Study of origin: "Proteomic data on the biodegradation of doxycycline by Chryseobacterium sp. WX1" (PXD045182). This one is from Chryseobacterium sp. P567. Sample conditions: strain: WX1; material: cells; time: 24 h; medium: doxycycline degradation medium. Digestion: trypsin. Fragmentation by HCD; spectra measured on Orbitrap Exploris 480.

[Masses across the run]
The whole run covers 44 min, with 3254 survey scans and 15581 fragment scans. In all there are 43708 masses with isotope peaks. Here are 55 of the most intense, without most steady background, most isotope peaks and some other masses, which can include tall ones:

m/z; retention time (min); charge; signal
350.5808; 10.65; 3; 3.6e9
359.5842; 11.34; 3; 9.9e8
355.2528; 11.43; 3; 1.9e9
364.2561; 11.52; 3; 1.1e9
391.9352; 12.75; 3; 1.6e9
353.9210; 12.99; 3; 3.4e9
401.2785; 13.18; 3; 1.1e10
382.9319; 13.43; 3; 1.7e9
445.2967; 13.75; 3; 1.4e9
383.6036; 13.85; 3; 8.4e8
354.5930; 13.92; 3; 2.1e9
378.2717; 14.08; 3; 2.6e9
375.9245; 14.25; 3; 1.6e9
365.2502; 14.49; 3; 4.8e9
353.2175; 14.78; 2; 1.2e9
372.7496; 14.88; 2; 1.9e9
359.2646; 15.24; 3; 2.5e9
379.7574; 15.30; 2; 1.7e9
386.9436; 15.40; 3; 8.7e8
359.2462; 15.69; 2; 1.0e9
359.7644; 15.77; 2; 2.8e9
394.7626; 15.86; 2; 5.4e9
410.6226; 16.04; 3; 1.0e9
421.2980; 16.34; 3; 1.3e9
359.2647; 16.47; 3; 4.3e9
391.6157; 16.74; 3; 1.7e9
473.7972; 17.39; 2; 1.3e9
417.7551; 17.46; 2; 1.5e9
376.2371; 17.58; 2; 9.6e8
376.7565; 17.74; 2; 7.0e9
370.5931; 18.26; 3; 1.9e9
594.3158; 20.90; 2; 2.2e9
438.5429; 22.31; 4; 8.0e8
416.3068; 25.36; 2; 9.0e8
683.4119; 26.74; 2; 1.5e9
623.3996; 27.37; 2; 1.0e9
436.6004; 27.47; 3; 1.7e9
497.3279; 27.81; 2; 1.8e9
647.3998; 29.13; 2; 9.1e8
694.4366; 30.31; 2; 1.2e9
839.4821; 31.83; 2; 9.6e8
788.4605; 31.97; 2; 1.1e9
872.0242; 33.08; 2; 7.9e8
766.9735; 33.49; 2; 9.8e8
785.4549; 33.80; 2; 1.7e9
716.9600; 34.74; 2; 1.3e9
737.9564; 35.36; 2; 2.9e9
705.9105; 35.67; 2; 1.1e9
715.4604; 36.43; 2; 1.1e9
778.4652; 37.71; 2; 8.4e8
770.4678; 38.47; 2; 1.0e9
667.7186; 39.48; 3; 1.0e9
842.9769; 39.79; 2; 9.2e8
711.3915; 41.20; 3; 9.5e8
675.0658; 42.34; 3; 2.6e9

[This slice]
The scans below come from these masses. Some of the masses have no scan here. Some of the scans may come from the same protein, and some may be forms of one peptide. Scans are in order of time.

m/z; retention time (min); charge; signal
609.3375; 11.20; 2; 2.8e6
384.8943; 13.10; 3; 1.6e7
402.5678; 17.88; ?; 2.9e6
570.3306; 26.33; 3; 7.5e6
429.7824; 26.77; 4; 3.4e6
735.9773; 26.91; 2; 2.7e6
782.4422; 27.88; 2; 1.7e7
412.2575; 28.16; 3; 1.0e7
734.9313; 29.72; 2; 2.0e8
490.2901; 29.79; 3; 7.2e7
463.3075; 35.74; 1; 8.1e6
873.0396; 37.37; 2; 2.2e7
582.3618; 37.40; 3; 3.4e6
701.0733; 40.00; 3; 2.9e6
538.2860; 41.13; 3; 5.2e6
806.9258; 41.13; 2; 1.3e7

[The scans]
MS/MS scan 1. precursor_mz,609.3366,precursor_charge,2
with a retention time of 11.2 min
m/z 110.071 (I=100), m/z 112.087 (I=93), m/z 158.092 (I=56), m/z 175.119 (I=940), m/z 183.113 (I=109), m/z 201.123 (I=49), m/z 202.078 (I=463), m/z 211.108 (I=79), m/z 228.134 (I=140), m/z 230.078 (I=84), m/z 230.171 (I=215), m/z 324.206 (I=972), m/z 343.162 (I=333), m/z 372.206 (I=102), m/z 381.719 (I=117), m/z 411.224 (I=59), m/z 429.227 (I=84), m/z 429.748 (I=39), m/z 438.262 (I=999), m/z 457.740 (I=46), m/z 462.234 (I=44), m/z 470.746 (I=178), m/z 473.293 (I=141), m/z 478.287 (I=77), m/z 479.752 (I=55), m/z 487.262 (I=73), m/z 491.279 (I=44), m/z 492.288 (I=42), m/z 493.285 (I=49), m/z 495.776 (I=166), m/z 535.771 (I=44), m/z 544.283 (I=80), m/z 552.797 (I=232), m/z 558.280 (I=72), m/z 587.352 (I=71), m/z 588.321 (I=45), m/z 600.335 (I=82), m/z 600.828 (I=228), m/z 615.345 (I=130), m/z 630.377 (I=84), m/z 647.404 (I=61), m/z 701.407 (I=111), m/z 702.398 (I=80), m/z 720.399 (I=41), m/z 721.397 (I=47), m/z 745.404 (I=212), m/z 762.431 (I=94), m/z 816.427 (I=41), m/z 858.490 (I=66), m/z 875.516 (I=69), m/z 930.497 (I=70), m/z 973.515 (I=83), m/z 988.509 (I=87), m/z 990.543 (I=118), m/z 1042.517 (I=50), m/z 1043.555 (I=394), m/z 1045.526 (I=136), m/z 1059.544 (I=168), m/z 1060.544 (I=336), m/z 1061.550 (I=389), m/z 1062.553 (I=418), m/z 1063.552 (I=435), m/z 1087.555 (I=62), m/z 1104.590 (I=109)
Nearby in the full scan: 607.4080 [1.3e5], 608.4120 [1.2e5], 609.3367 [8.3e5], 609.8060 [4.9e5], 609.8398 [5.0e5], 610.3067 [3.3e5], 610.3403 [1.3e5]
Identified fragments: y1 +R 175.119 | y3 +K[+229.1629]D 647.404 | y4 +D 762.431 | y4(2+) 381.719 | y5 +I 875.516 | y5(2+) 438.262 | y6 +D 990.543 | y6(2+) 495.776 | y7 +N 1104.590 | y7(2+) 552.797 | b2 +LN 228.134 | b3 +D 343.162 | b7 1043.555 | y1-NH3 158.092 | y3-NH3 630.377 | y4-NH3 745.404 | y5-NH3 858.490 | y5-NH3(2+) 429.748 | y6-NH3 973.515 | y6-NH3(2+) 487.262 | y7-NH3 1087.555 | y7-NH3(2+) 544.283 | b2-NH3 211.108 | precursor-H2O(2+) 600.335 | precursor-NH3(2+) 600.828 | int. ND 230.078 | int. DK[+229.1629] 473.293 | int. DK[+229.1629]D 588.321 | int. DIDK[+229.1629] 701.407 | imm. R-NH3 112.087 | tag ion 230.171
Candidate sequences:
1. LNDIDK[+229.1629]DR 0.99
Source protein: DUF4136 domain-containing protein (EG352_09660, A0A1Z3W945, Chryseobacterium indologenes)

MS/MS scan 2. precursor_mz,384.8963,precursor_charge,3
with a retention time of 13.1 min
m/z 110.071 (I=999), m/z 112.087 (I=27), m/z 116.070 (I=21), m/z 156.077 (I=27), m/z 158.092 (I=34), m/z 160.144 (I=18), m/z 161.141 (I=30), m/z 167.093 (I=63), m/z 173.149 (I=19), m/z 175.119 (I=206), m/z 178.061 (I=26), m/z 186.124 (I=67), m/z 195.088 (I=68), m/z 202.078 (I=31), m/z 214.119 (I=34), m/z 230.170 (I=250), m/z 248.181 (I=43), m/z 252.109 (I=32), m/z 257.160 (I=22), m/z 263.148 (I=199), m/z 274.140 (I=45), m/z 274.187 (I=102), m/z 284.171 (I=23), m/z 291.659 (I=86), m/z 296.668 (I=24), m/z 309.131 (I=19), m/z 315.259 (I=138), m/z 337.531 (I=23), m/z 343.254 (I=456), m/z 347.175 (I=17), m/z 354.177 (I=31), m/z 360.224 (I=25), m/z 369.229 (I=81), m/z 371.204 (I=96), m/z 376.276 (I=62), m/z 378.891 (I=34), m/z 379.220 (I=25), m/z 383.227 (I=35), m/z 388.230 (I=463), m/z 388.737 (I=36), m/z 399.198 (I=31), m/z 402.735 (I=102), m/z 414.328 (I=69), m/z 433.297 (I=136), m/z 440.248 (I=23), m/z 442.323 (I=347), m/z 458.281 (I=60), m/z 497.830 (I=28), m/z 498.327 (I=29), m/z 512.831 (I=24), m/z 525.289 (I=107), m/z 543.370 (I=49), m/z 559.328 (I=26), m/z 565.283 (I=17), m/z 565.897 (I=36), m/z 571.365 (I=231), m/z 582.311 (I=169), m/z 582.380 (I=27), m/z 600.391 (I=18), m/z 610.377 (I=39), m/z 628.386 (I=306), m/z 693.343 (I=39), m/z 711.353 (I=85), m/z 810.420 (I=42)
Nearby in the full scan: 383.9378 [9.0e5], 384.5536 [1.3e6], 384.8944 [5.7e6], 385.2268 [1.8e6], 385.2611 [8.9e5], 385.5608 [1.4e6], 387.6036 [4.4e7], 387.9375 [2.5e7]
Identified fragments: y1 +R 175.119 | y2 +V 274.187 | y3 +N 388.230 | y4 +H 525.289 | y4(2+) 263.148 | y5 +G 582.311 | y5(2+) 291.659 | y6 +E 711.353 | y7 +V 810.420 | b1 +[+229.1629]-L 343.254 | b2 +V 442.323 | b3 +E 571.365 | b4 +G 628.386 | b5(2+) +H 383.227 | b6(2+) +N 440.248 | y1-NH3 158.092 | y2-NH3 257.160 | y3-NH3 371.204 | y5-NH3 565.283 | y6-H2O 693.343 | y6-H2O(2+) 347.175 | b4-H2O 610.377 | a1 315.259 | a2 414.328 | a3 543.370 | a4 600.391 | precursor-H2O(3+) 378.891 | precursor-NH3(3+) 379.220 | int. GH-CO 167.093 | int. NV-CO 186.124 | int. GH 195.088 | int. NV 214.119 | int. HN 252.109 | int. GHN 309.131 | imm. H 110.071 | imm. R-NH3 112.087 | tag ion 230.170
Candidate sequences:
1. [+229.1629]-LVEGHNVR 0.90
Source protein: oxoglutarate dehydrogenase (succinyl-transferring) (EU348_07545, A0A411DKZ5, Chryseobacterium indologenes)

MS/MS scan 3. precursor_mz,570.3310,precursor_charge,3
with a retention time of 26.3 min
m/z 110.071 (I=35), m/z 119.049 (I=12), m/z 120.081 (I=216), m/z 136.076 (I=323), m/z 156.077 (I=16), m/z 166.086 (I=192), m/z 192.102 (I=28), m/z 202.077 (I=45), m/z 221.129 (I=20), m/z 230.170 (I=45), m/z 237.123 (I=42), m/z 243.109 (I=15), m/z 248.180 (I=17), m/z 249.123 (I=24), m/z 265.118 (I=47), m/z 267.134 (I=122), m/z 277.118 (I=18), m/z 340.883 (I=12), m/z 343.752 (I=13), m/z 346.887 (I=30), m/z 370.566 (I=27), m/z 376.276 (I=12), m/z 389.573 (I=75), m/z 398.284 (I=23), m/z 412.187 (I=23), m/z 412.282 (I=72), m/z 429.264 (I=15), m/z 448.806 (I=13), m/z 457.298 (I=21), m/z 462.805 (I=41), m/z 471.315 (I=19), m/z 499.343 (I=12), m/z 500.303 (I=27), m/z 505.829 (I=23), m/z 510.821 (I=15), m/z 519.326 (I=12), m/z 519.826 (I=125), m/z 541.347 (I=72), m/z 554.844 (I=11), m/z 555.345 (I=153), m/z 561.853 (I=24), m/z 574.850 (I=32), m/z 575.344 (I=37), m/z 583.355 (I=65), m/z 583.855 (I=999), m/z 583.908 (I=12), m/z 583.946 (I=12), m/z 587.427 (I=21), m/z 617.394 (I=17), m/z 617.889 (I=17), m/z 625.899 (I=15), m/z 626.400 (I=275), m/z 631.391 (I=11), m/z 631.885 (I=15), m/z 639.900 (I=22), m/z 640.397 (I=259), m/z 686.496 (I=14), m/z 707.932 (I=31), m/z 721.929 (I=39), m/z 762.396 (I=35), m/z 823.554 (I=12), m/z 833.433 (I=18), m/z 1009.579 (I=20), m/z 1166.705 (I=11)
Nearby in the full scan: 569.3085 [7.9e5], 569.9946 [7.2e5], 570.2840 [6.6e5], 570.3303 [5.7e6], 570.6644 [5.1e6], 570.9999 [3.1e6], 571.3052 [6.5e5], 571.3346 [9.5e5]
Identified fragments: y1 +F 166.086 | y2 +T 267.134 | b1 +[+229.1629]-K[+229.1629] 587.427 | b2 +V 686.496 | b2(2+) 343.752 | b3 +H 823.554 | b3(2+) 412.282 | b4(2+) +T 462.805 | b5(2+) +N 519.826 | b6(2+) +A 555.345 | b7 +G 1166.705 | b7(2+) 583.855 | b8(2+) +I 640.397 | b9(2+) +Y 721.929 | y2-H2O 249.123 | y3-H2O 412.187 | b5-H2O(2+) 510.821 | b7-H2O(2+) 574.850 | b7-NH3(2+) 575.344 | b8-H2O(2+) 631.391 | b8-NH3(2+) 631.885 | int. YT-CO 237.123 | int. NAG 243.109 | int. YT 265.118 | imm. H 110.071 | imm. F 120.081 | imm. Y 136.076 | tag ion 230.170
Candidate sequences:
1. [+229.1629]-K[+229.1629]VHTNAGIYTF 0.99
Source protein: Acyl-CoA thioesterase (EU348_13110, A0A411DNX0, Chryseobacterium indologenes)

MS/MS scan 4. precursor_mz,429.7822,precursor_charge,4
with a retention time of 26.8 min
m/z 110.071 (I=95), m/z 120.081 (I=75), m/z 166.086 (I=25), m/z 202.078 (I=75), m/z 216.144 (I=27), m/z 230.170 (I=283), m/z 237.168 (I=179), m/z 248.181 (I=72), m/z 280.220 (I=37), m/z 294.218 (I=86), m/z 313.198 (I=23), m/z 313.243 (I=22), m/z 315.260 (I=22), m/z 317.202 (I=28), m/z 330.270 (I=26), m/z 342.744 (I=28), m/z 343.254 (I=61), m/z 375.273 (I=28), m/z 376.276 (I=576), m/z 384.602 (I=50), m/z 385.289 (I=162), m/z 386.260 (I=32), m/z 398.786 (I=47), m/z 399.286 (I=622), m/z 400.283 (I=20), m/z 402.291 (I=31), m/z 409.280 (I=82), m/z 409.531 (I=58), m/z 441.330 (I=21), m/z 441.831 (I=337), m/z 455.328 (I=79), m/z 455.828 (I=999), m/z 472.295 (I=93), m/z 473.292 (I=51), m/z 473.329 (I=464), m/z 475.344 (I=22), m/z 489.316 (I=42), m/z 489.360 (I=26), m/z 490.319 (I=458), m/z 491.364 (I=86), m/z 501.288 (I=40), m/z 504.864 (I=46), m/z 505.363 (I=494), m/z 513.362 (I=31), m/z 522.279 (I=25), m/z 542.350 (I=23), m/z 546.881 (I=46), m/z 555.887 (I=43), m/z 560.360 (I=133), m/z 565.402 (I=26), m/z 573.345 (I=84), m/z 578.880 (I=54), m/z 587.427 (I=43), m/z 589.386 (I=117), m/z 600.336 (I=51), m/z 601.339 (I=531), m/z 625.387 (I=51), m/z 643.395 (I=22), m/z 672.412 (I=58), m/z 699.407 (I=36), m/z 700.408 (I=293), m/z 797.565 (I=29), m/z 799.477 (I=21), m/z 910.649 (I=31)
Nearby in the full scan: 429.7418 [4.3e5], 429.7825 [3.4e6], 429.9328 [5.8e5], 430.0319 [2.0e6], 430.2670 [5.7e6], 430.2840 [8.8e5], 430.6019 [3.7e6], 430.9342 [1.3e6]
Identified fragments: y1 +K[+229.1629] 376.276 | y2 +P 473.329 | y2(2+) 237.168 | y3 +S 560.360 | b1 +[+229.1629]-K[+229.1629] 587.427 | b1(2+) 294.218 | b2(2+) +P 342.744 | b3 +L 797.565 | b3(2+) 399.286 | b4 +I 910.649 | b4(2+) 455.828 | b5(2+) +V 505.363 | b6(2+) +M[+15.9949] 578.880 | y3-H2O 542.350 | y4-CH4SO 643.395 | tag ion 230.170
Candidate sequences:
1. [+229.1629]-K[+229.1629]PLIVM[+15.9949]SPK[+229.1629] 0.99
Source protein: oxoglutarate dehydrogenase (succinyl-transferring) (EU348_07545, A0A411DKZ5, Chryseobacterium indologenes)

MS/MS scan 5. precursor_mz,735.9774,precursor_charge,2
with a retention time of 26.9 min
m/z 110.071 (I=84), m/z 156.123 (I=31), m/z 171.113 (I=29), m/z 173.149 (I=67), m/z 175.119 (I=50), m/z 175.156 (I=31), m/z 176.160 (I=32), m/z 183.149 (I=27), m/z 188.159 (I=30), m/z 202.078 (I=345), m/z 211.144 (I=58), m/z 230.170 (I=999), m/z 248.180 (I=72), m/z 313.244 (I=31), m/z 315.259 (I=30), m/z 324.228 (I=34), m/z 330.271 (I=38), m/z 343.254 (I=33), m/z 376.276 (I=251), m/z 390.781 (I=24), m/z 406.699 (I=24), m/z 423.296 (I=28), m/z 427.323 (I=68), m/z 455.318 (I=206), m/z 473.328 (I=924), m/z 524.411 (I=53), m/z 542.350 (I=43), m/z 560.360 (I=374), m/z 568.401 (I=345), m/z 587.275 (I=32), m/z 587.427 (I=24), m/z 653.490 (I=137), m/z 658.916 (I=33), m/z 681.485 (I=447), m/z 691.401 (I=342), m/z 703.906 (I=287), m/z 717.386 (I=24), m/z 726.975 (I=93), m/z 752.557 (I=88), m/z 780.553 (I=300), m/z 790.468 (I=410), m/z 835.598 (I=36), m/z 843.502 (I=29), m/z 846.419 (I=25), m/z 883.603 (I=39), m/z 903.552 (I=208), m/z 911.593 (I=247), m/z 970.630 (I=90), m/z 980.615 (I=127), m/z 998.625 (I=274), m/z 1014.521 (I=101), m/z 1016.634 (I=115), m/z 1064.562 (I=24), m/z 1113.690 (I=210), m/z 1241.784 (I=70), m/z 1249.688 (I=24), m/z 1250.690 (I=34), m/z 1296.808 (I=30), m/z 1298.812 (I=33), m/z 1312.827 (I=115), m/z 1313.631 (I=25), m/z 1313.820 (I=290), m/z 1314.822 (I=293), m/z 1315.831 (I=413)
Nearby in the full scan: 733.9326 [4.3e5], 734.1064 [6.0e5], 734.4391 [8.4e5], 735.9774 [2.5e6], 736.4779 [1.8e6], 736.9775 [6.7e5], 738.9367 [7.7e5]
Compared with scan 4, this peptide measures about 245.16 Da lighter. The peaks in common include that scan's y1, y2 and y3.
Identified fragments: y1 +K[+229.1629] 376.276 | y2 +P 473.328 | y3 +S 560.360 | y4 +M 691.401 | y5 +V 790.468 | y6 +I 903.552 | y7 +L 1016.634 | y8 +P 1113.690 | b2 +K[+229.1629]P 455.318 | b3 +L 568.401 | b4 +I 681.485 | b5 +V 780.553 | b5(2+) 390.781 | b6 +M 911.593 | b7 +S 998.625 | y3-H2O 542.350 | b7-H2O 980.615 | a1 330.271 | a2 427.323 | a4 653.490 | a5 752.557 | a6 883.603 | a7 970.630 | precursor-H2O(2+) 726.975 | int. PL-CO 183.149 | int. PL 211.144 | int. PLI 324.228 | int. PLIV 423.296 | tag ion 230.170
Candidate sequences:
1. K[+229.1629]PLIVMSPK[+229.1629] 0.98
Source protein: oxoglutarate dehydrogenase (succinyl-transferring) (EU348_07545, A0A411DKZ5, Chryseobacterium indologenes)

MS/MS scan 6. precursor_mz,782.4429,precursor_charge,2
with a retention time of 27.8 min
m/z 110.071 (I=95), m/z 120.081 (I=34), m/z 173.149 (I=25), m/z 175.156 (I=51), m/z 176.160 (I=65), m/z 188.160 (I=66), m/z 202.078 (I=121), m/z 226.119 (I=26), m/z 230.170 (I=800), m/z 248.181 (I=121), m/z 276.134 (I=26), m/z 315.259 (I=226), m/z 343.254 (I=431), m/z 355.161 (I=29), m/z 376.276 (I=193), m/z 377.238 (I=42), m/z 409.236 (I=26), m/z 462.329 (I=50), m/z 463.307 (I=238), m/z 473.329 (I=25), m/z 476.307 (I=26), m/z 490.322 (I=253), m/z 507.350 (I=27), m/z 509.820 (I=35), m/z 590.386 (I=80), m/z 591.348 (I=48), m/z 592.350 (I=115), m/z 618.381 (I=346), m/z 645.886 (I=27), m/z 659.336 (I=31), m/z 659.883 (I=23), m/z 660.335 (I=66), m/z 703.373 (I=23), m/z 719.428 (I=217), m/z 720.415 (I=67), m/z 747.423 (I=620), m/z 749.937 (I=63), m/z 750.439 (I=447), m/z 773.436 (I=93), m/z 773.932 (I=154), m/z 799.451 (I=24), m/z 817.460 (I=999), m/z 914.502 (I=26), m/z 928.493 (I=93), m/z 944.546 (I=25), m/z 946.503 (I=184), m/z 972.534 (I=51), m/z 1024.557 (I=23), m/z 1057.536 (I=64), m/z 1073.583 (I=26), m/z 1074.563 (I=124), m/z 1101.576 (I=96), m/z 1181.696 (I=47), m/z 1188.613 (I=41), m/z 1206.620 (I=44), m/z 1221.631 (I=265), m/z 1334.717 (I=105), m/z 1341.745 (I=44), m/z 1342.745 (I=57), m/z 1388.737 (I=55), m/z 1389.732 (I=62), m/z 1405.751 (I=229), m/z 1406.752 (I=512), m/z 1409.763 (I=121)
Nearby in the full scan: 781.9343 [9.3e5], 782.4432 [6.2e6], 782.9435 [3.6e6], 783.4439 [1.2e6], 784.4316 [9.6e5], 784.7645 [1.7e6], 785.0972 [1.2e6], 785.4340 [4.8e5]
Identified fragments: y1 +K[+229.1629] 376.276 | y2 +S 463.307 | y3 +E 592.350 | y4 +Q 720.415 | y5 +P 817.460 | y5(2+) 409.236 | y6 +E 946.503 | y7 +Q 1074.563 | y8 +F 1221.631 | b1 +[+229.1629]-L 343.254 | b2 +F 490.322 | b3 +Q 618.381 | b4 +E 747.423 | b6 +PQ 972.534 | b7 +E 1101.576 | b8 +S 1188.613 | y5-H2O 799.451 | y6-H2O 928.493 | y7-NH3 1057.536 | a1 315.259 | a2 462.329 | a3 590.386 | a4 719.428 | a6 944.546 | a7 1073.583 | precursor-H2O(2+) 773.436 | precursor-NH3(2+) 773.932 | int. PQ 226.119 | int. FQ 276.134 | int. QEP 355.161 | imm. F 120.081 | tag ion 230.170
Candidate sequences:
1. [+229.1629]-LFQEPQESK[+229.1629] 0.99
Source protein: Acyl-CoA thioesterase (EU348_13110, A0A411DNX0, Chryseobacterium indologenes)

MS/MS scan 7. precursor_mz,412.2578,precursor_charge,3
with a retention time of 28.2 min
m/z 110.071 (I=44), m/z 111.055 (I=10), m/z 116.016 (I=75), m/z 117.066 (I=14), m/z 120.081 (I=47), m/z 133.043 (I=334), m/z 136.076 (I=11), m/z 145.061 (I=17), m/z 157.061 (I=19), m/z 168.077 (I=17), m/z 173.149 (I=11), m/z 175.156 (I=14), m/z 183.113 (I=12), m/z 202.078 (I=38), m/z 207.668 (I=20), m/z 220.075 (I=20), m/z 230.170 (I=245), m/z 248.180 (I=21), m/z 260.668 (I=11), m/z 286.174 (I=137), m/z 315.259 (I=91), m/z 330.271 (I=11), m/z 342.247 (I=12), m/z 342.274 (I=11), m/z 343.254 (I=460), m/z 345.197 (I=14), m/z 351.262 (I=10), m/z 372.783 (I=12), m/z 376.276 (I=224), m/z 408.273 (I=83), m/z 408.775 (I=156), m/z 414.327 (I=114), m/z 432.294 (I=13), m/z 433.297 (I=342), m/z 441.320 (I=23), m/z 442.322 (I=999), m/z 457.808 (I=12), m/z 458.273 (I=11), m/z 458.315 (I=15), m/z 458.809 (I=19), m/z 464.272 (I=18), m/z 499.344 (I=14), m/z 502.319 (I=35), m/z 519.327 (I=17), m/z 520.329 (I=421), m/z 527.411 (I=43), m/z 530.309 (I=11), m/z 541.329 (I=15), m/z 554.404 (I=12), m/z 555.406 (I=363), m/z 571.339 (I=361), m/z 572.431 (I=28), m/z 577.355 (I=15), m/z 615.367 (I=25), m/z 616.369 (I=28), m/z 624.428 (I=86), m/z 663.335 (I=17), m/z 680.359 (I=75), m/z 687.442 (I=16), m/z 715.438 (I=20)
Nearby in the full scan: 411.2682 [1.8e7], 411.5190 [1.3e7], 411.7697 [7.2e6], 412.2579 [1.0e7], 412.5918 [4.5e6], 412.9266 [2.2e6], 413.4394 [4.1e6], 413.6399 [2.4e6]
Identified fragments: y1 +K[+229.1629] 376.276 | y2 +G 433.297 | y3 +S 520.329 | y3(2+) 260.668 | y4 +C[+57.0215] 680.359 | b1 +[+229.1629]-L 343.254 | b2 +V 442.322 | b3 +L 555.406 | b4 +C[+57.0215] 715.438 | y3-H2O 502.319 | y4-NH3 663.335 | a1 315.259 | a2 414.327 | a3 527.411 | a4 687.442 | int. SG-CO 117.066 | int. SG 145.061 | imm. C(cam) 133.043 | tag ion 230.170
Candidate sequences:
1. [+229.1629]-LVLC[+57.0215]SGK[+229.1629] 0.99
Source protein: oxoglutarate dehydrogenase (succinyl-transferring) (EU348_07545, A0A411DKZ5, Chryseobacterium indologenes)

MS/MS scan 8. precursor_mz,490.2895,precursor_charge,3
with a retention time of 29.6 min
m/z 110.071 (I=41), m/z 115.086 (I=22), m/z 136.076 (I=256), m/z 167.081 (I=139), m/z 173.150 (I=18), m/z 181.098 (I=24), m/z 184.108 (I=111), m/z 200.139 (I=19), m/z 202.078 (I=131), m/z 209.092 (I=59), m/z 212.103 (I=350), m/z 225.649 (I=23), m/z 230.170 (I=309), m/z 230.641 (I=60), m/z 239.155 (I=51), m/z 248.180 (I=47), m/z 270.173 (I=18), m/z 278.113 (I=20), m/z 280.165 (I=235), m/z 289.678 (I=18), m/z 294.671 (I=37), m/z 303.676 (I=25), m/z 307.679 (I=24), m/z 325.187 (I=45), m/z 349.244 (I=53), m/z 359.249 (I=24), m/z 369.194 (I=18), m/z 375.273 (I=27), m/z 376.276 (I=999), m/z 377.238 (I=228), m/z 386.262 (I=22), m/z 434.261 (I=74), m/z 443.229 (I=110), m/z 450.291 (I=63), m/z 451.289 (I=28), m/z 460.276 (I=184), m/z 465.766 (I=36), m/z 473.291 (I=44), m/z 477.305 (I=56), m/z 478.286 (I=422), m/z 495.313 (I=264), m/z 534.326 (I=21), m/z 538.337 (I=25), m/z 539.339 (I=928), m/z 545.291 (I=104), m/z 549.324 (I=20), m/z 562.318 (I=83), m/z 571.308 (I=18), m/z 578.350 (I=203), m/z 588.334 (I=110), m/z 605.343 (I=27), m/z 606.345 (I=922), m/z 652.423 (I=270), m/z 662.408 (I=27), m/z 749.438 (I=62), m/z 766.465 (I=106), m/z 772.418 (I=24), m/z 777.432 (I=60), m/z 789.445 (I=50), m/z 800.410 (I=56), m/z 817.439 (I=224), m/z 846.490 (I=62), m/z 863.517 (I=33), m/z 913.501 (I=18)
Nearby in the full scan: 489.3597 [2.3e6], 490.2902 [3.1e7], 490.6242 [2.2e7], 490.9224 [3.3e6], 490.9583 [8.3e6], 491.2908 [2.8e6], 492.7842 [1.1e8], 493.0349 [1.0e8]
Identified fragments: y1 +K[+229.1629] 376.276 | y2 +Y 539.339 | y2(2+) 270.173 | y3 +L 652.423 | y4 +N 766.465 | y5 +P 863.517 | b1 +[+229.1629]-F 377.238 | b2 +T 478.286 | b3 +Q 606.345 | b5 +PN 817.439 | y1-NH3 359.249 | y4-NH3 749.438 | y5-NH3 846.490 | b2-H2O 460.276 | b3-H2O 588.334 | b5-NH3 800.410 | b6-NH3 913.501 | a1 349.244 | a2 450.291 | a3 578.350 | a5 789.445 | int. PN-CO 184.108 | int. PN 212.103 | int. PNL 325.187 | imm. Y 136.076 | tag ion 230.170
Candidate sequences:
1. [+229.1629]-FTQPNLYK[+229.1629] 0.99
Source protein: oxoglutarate dehydrogenase (succinyl-transferring) (EU348_07545, A0A411DKZ5, Chryseobacterium indologenes)

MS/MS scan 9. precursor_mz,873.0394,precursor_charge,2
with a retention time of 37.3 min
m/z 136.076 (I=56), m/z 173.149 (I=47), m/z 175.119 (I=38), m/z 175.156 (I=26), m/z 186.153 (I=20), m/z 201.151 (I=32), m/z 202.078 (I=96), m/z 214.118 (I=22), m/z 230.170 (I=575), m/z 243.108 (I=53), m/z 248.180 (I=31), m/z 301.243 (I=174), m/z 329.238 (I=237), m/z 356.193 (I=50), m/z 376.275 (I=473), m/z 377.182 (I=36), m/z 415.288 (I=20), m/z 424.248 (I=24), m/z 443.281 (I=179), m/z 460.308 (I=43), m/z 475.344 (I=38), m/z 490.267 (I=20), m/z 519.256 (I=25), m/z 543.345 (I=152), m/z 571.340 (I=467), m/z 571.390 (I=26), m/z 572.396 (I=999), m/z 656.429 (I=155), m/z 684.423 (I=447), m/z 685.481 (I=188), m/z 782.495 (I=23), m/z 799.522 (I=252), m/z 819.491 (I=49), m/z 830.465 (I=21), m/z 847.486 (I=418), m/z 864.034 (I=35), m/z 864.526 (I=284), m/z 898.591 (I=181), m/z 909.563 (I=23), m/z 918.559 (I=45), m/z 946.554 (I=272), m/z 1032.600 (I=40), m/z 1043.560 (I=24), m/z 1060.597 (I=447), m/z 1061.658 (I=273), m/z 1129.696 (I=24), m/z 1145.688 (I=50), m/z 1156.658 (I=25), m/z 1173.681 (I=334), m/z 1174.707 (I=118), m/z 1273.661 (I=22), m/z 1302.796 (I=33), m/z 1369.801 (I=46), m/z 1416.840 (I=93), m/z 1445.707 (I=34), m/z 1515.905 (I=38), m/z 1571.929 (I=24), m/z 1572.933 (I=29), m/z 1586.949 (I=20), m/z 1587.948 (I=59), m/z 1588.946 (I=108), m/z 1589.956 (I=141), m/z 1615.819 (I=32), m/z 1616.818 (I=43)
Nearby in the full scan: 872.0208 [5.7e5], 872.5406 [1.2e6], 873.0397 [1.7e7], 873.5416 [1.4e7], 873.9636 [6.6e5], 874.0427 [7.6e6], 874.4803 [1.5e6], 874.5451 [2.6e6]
Identified fragments: y1 +K[+229.1629] 376.275 | y2 +V 475.344 | y3 +P 572.396 | y4 +L 685.481 | y5 +N 799.522 | y6 +V 898.591 | y7 +Y 1061.658 | y9 +QI 1302.796 | y10 +N 1416.840 | b1 +[+229.1629]-V 329.238 | b2 +N 443.281 | b3 +Q 571.340 | b4 +I 684.423 | b5 +Y 847.486 | b6 +V 946.554 | b7 +N 1060.597 | b8 +L 1173.681 | b10 +PV 1369.801 | y5-NH3 782.495 | b5-NH3 830.465 | b8-NH3 1156.658 | a1 301.243 | a2 415.288 | a3 543.345 | a4 656.429 | a5 819.491 | a6 918.559 | a7 1032.600 | a8 1145.688 | precursor-H2O(2+) 864.034 | precursor-NH3(2+) 864.526 | int. VN 214.118 | int. NQ 243.108 | int. NQI 356.193 | int. YVN 377.182 | int. IYVN 490.267 | int. NQIY 519.256 | imm. Y 136.076 | tag ion 230.170
Candidate sequences:
1. [+229.1629]-VNQIYVNLPVK[+229.1629] 0.99
Source protein: Glyoxalase/bleomycin resistance/extradiol dioxygenase family protein (EU348_09745, A0A411DM59, Chryseobacterium indologenes)

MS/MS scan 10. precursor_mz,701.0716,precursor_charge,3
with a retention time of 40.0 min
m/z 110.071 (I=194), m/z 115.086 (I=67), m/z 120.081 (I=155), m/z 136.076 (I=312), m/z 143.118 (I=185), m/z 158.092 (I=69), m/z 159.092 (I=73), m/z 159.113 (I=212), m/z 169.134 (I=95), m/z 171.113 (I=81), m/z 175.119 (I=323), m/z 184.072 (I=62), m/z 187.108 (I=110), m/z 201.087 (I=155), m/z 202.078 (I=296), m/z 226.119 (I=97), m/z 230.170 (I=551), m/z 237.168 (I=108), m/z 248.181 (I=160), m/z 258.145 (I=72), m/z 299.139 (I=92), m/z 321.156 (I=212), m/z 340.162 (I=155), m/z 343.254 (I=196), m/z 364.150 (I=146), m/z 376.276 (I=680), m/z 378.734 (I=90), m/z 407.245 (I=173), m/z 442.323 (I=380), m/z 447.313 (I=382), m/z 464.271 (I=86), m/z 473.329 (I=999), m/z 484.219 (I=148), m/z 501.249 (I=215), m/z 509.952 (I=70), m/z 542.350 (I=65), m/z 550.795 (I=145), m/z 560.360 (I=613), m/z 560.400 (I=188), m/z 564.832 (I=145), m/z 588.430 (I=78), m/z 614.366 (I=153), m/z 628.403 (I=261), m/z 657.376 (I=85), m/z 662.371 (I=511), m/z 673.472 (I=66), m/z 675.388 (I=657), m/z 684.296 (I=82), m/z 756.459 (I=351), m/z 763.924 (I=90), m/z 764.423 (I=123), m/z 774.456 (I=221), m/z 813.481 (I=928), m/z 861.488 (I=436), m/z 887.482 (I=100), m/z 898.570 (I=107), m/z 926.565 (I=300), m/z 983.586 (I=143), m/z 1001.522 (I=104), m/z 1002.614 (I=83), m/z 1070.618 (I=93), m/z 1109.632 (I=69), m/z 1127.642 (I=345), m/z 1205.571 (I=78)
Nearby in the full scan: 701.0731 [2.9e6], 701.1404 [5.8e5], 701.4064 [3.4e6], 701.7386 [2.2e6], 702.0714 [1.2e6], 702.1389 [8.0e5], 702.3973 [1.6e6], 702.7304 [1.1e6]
Identified fragments: y1 +K[+229.1629] 376.276 | y2 +P 473.329 | y2(2+) 237.168 | y3 +S 560.360 | y4 +D 675.388 | y5 +V 774.456 | y6 +S 861.488 | b1 +[+229.1629]-L 343.254 | b2 +V 442.323 | b3 +W 628.403 | b4 +Q 756.459 | b5 +G 813.481 | b6 +I 926.565 | b7 +G 983.586 | b8 +S 1070.618 | b9 +G 1127.642 | y3-H2O 542.350 | y4-H2O 657.376 | b9-H2O 1109.632 | a6 898.570 | int. GI-CO 143.118 | int. SV-CO 159.113 | int. GI 171.113 | int. SV 187.108 | int. IGS 258.145 | imm. W 159.092 | tag ion 230.170
Candidate sequences:
1. [+229.1629]-LVWQGIGSGISVDSPK[+229.1629] 0.99
Source protein: DUF4136 domain-containing protein (EG352_09660, A0A1Z3W945, Chryseobacterium indologenes)

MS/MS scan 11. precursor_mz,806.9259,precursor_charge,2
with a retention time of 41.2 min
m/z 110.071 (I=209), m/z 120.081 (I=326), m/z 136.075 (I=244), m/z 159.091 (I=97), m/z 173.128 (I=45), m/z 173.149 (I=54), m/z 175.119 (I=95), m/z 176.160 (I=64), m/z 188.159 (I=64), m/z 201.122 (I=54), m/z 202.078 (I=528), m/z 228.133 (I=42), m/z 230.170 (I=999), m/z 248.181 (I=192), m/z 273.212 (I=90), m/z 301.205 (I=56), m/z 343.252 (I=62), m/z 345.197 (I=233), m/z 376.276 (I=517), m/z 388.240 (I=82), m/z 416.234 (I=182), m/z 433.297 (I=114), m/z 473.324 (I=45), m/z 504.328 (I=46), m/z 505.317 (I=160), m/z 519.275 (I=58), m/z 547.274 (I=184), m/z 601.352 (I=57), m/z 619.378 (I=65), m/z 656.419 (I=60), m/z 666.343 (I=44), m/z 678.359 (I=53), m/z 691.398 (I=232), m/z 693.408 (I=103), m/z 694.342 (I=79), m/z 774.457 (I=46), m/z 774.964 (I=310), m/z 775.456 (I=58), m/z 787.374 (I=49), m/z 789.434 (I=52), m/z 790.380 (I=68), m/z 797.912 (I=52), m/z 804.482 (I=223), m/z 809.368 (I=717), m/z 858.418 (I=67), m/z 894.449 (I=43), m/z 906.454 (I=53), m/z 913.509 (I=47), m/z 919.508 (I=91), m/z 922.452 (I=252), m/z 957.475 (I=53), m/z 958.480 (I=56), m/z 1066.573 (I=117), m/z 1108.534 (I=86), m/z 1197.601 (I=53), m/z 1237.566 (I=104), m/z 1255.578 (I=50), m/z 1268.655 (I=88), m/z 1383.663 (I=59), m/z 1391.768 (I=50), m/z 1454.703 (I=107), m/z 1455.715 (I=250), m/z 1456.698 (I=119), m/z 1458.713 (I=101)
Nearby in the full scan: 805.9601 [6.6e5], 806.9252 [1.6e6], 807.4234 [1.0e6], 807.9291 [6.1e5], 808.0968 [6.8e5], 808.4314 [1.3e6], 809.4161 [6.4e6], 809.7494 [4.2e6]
Identified fragments: y1 +K[+229.1629] 376.276 | y2 +E 505.317 | y3 +W 691.398 | y4 +I 804.482 | y5 +D 919.508 | y6 +F 1066.573 | y8 +AM 1268.655 | b1 +[+229.1629]-D 345.197 | b2 +A 416.234 | b3 +M 547.274 | b4 +F 694.342 | b5 +D 809.368 | b6 +I 922.452 | b7 +W 1108.534 | b8 +E 1237.566 | a2 388.240 | a3 519.275 | a4 666.343 | precursor-H2O(2+) 797.912 | imm. F 120.081 | imm. W 159.091 | tag ion 230.170
Candidate sequences:
1. [+229.1629]-DAMFDIWEK[+229.1629] 0.99
Source protein: DUF4919 domain-containing protein (EU348_18400, A0A411DRS1, Chryseobacterium indologenes)

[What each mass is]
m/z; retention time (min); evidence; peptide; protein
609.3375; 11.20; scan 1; LNDIDK[+229.1629]DR; DUF4136 domain-containing protein (A0A1Z3W945)
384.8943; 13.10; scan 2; [+229.1629]-LVEGHNVR; oxoglutarate dehydrogenase (succinyl-transferring) (A0A411DKZ5)
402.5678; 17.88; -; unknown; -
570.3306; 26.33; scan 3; [+229.1629]-K[+229.1629]VHTNAGIYTF; Acyl-CoA thioesterase (A0A411DNX0)
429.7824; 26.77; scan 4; [+229.1629]-K[+229.1629]PLIVM[+15.9949]SPK[+229.1629]; oxoglutarate dehydrogenase (succinyl-transferring) (A0A411DKZ5)
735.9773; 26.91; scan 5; K[+229.1629]PLIVMSPK[+229.1629]; oxoglutarate dehydrogenase (succinyl-transferring) (A0A411DKZ5)
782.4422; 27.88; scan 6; [+229.1629]-LFQEPQESK[+229.1629]; Acyl-CoA thioesterase (A0A411DNX0)
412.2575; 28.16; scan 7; [+229.1629]-LVLC[+57.0215]SGK[+229.1629]; oxoglutarate dehydrogenase (succinyl-transferring) (A0A411DKZ5)
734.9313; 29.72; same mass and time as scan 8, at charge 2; [+229.1629]-FTQPNLYK[+229.1629]; oxoglutarate dehydrogenase (succinyl-transferring) (A0A411DKZ5)
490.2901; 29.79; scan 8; [+229.1629]-FTQPNLYK[+229.1629]; oxoglutarate dehydrogenase (succinyl-transferring) (A0A411DKZ5)
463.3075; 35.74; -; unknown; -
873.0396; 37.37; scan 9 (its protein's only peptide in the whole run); [+229.1629]-VNQIYVNLPVK[+229.1629]; Glyoxalase/bleomycin resistance/extradiol dioxygenase family protein (A0A411DM59) (rests on one peptide)
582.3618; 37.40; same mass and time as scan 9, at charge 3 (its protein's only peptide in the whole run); [+229.1629]-VNQIYVNLPVK[+229.1629]; Glyoxalase/bleomycin resistance/extradiol dioxygenase family protein (A0A411DM59) (rests on one peptide)
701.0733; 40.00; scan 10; [+229.1629]-LVWQGIGSGISVDSPK[+229.1629]; DUF4136 domain-containing protein (A0A1Z3W945)
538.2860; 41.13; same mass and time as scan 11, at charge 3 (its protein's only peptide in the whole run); [+229.1629]-DAMFDIWEK[+229.1629]; DUF4919 domain-containing protein (A0A411DRS1) (rests on one peptide)
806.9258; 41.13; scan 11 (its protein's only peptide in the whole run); [+229.1629]-DAMFDIWEK[+229.1629]; DUF4919 domain-containing protein (A0A411DRS1) (rests on one peptide)

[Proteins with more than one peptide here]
- Scans 1 and 10: 2 peptides of DUF4136 domain-containing protein (EG352_09660, A0A1Z3W945, Chryseobacterium indologenes). These scans cover residues 49-56 and 138-153 of its 175 residues.
- Scans 2, 4, 5, 7 and 8: 4 peptides of oxoglutarate dehydrogenase (succinyl-transferring) (EU348_07545, A0A411DKZ5, Chryseobacterium indologenes). These scans cover residues 466-473, 608-615, 772-780 and 817-823 of its 938 residues.
- Scans 3 and 6: 2 peptides of Acyl-CoA thioesterase (EU348_13110, A0A411DNX0, Chryseobacterium indologenes). These scans cover residues 104-114 and 168-176 of its 180 residues.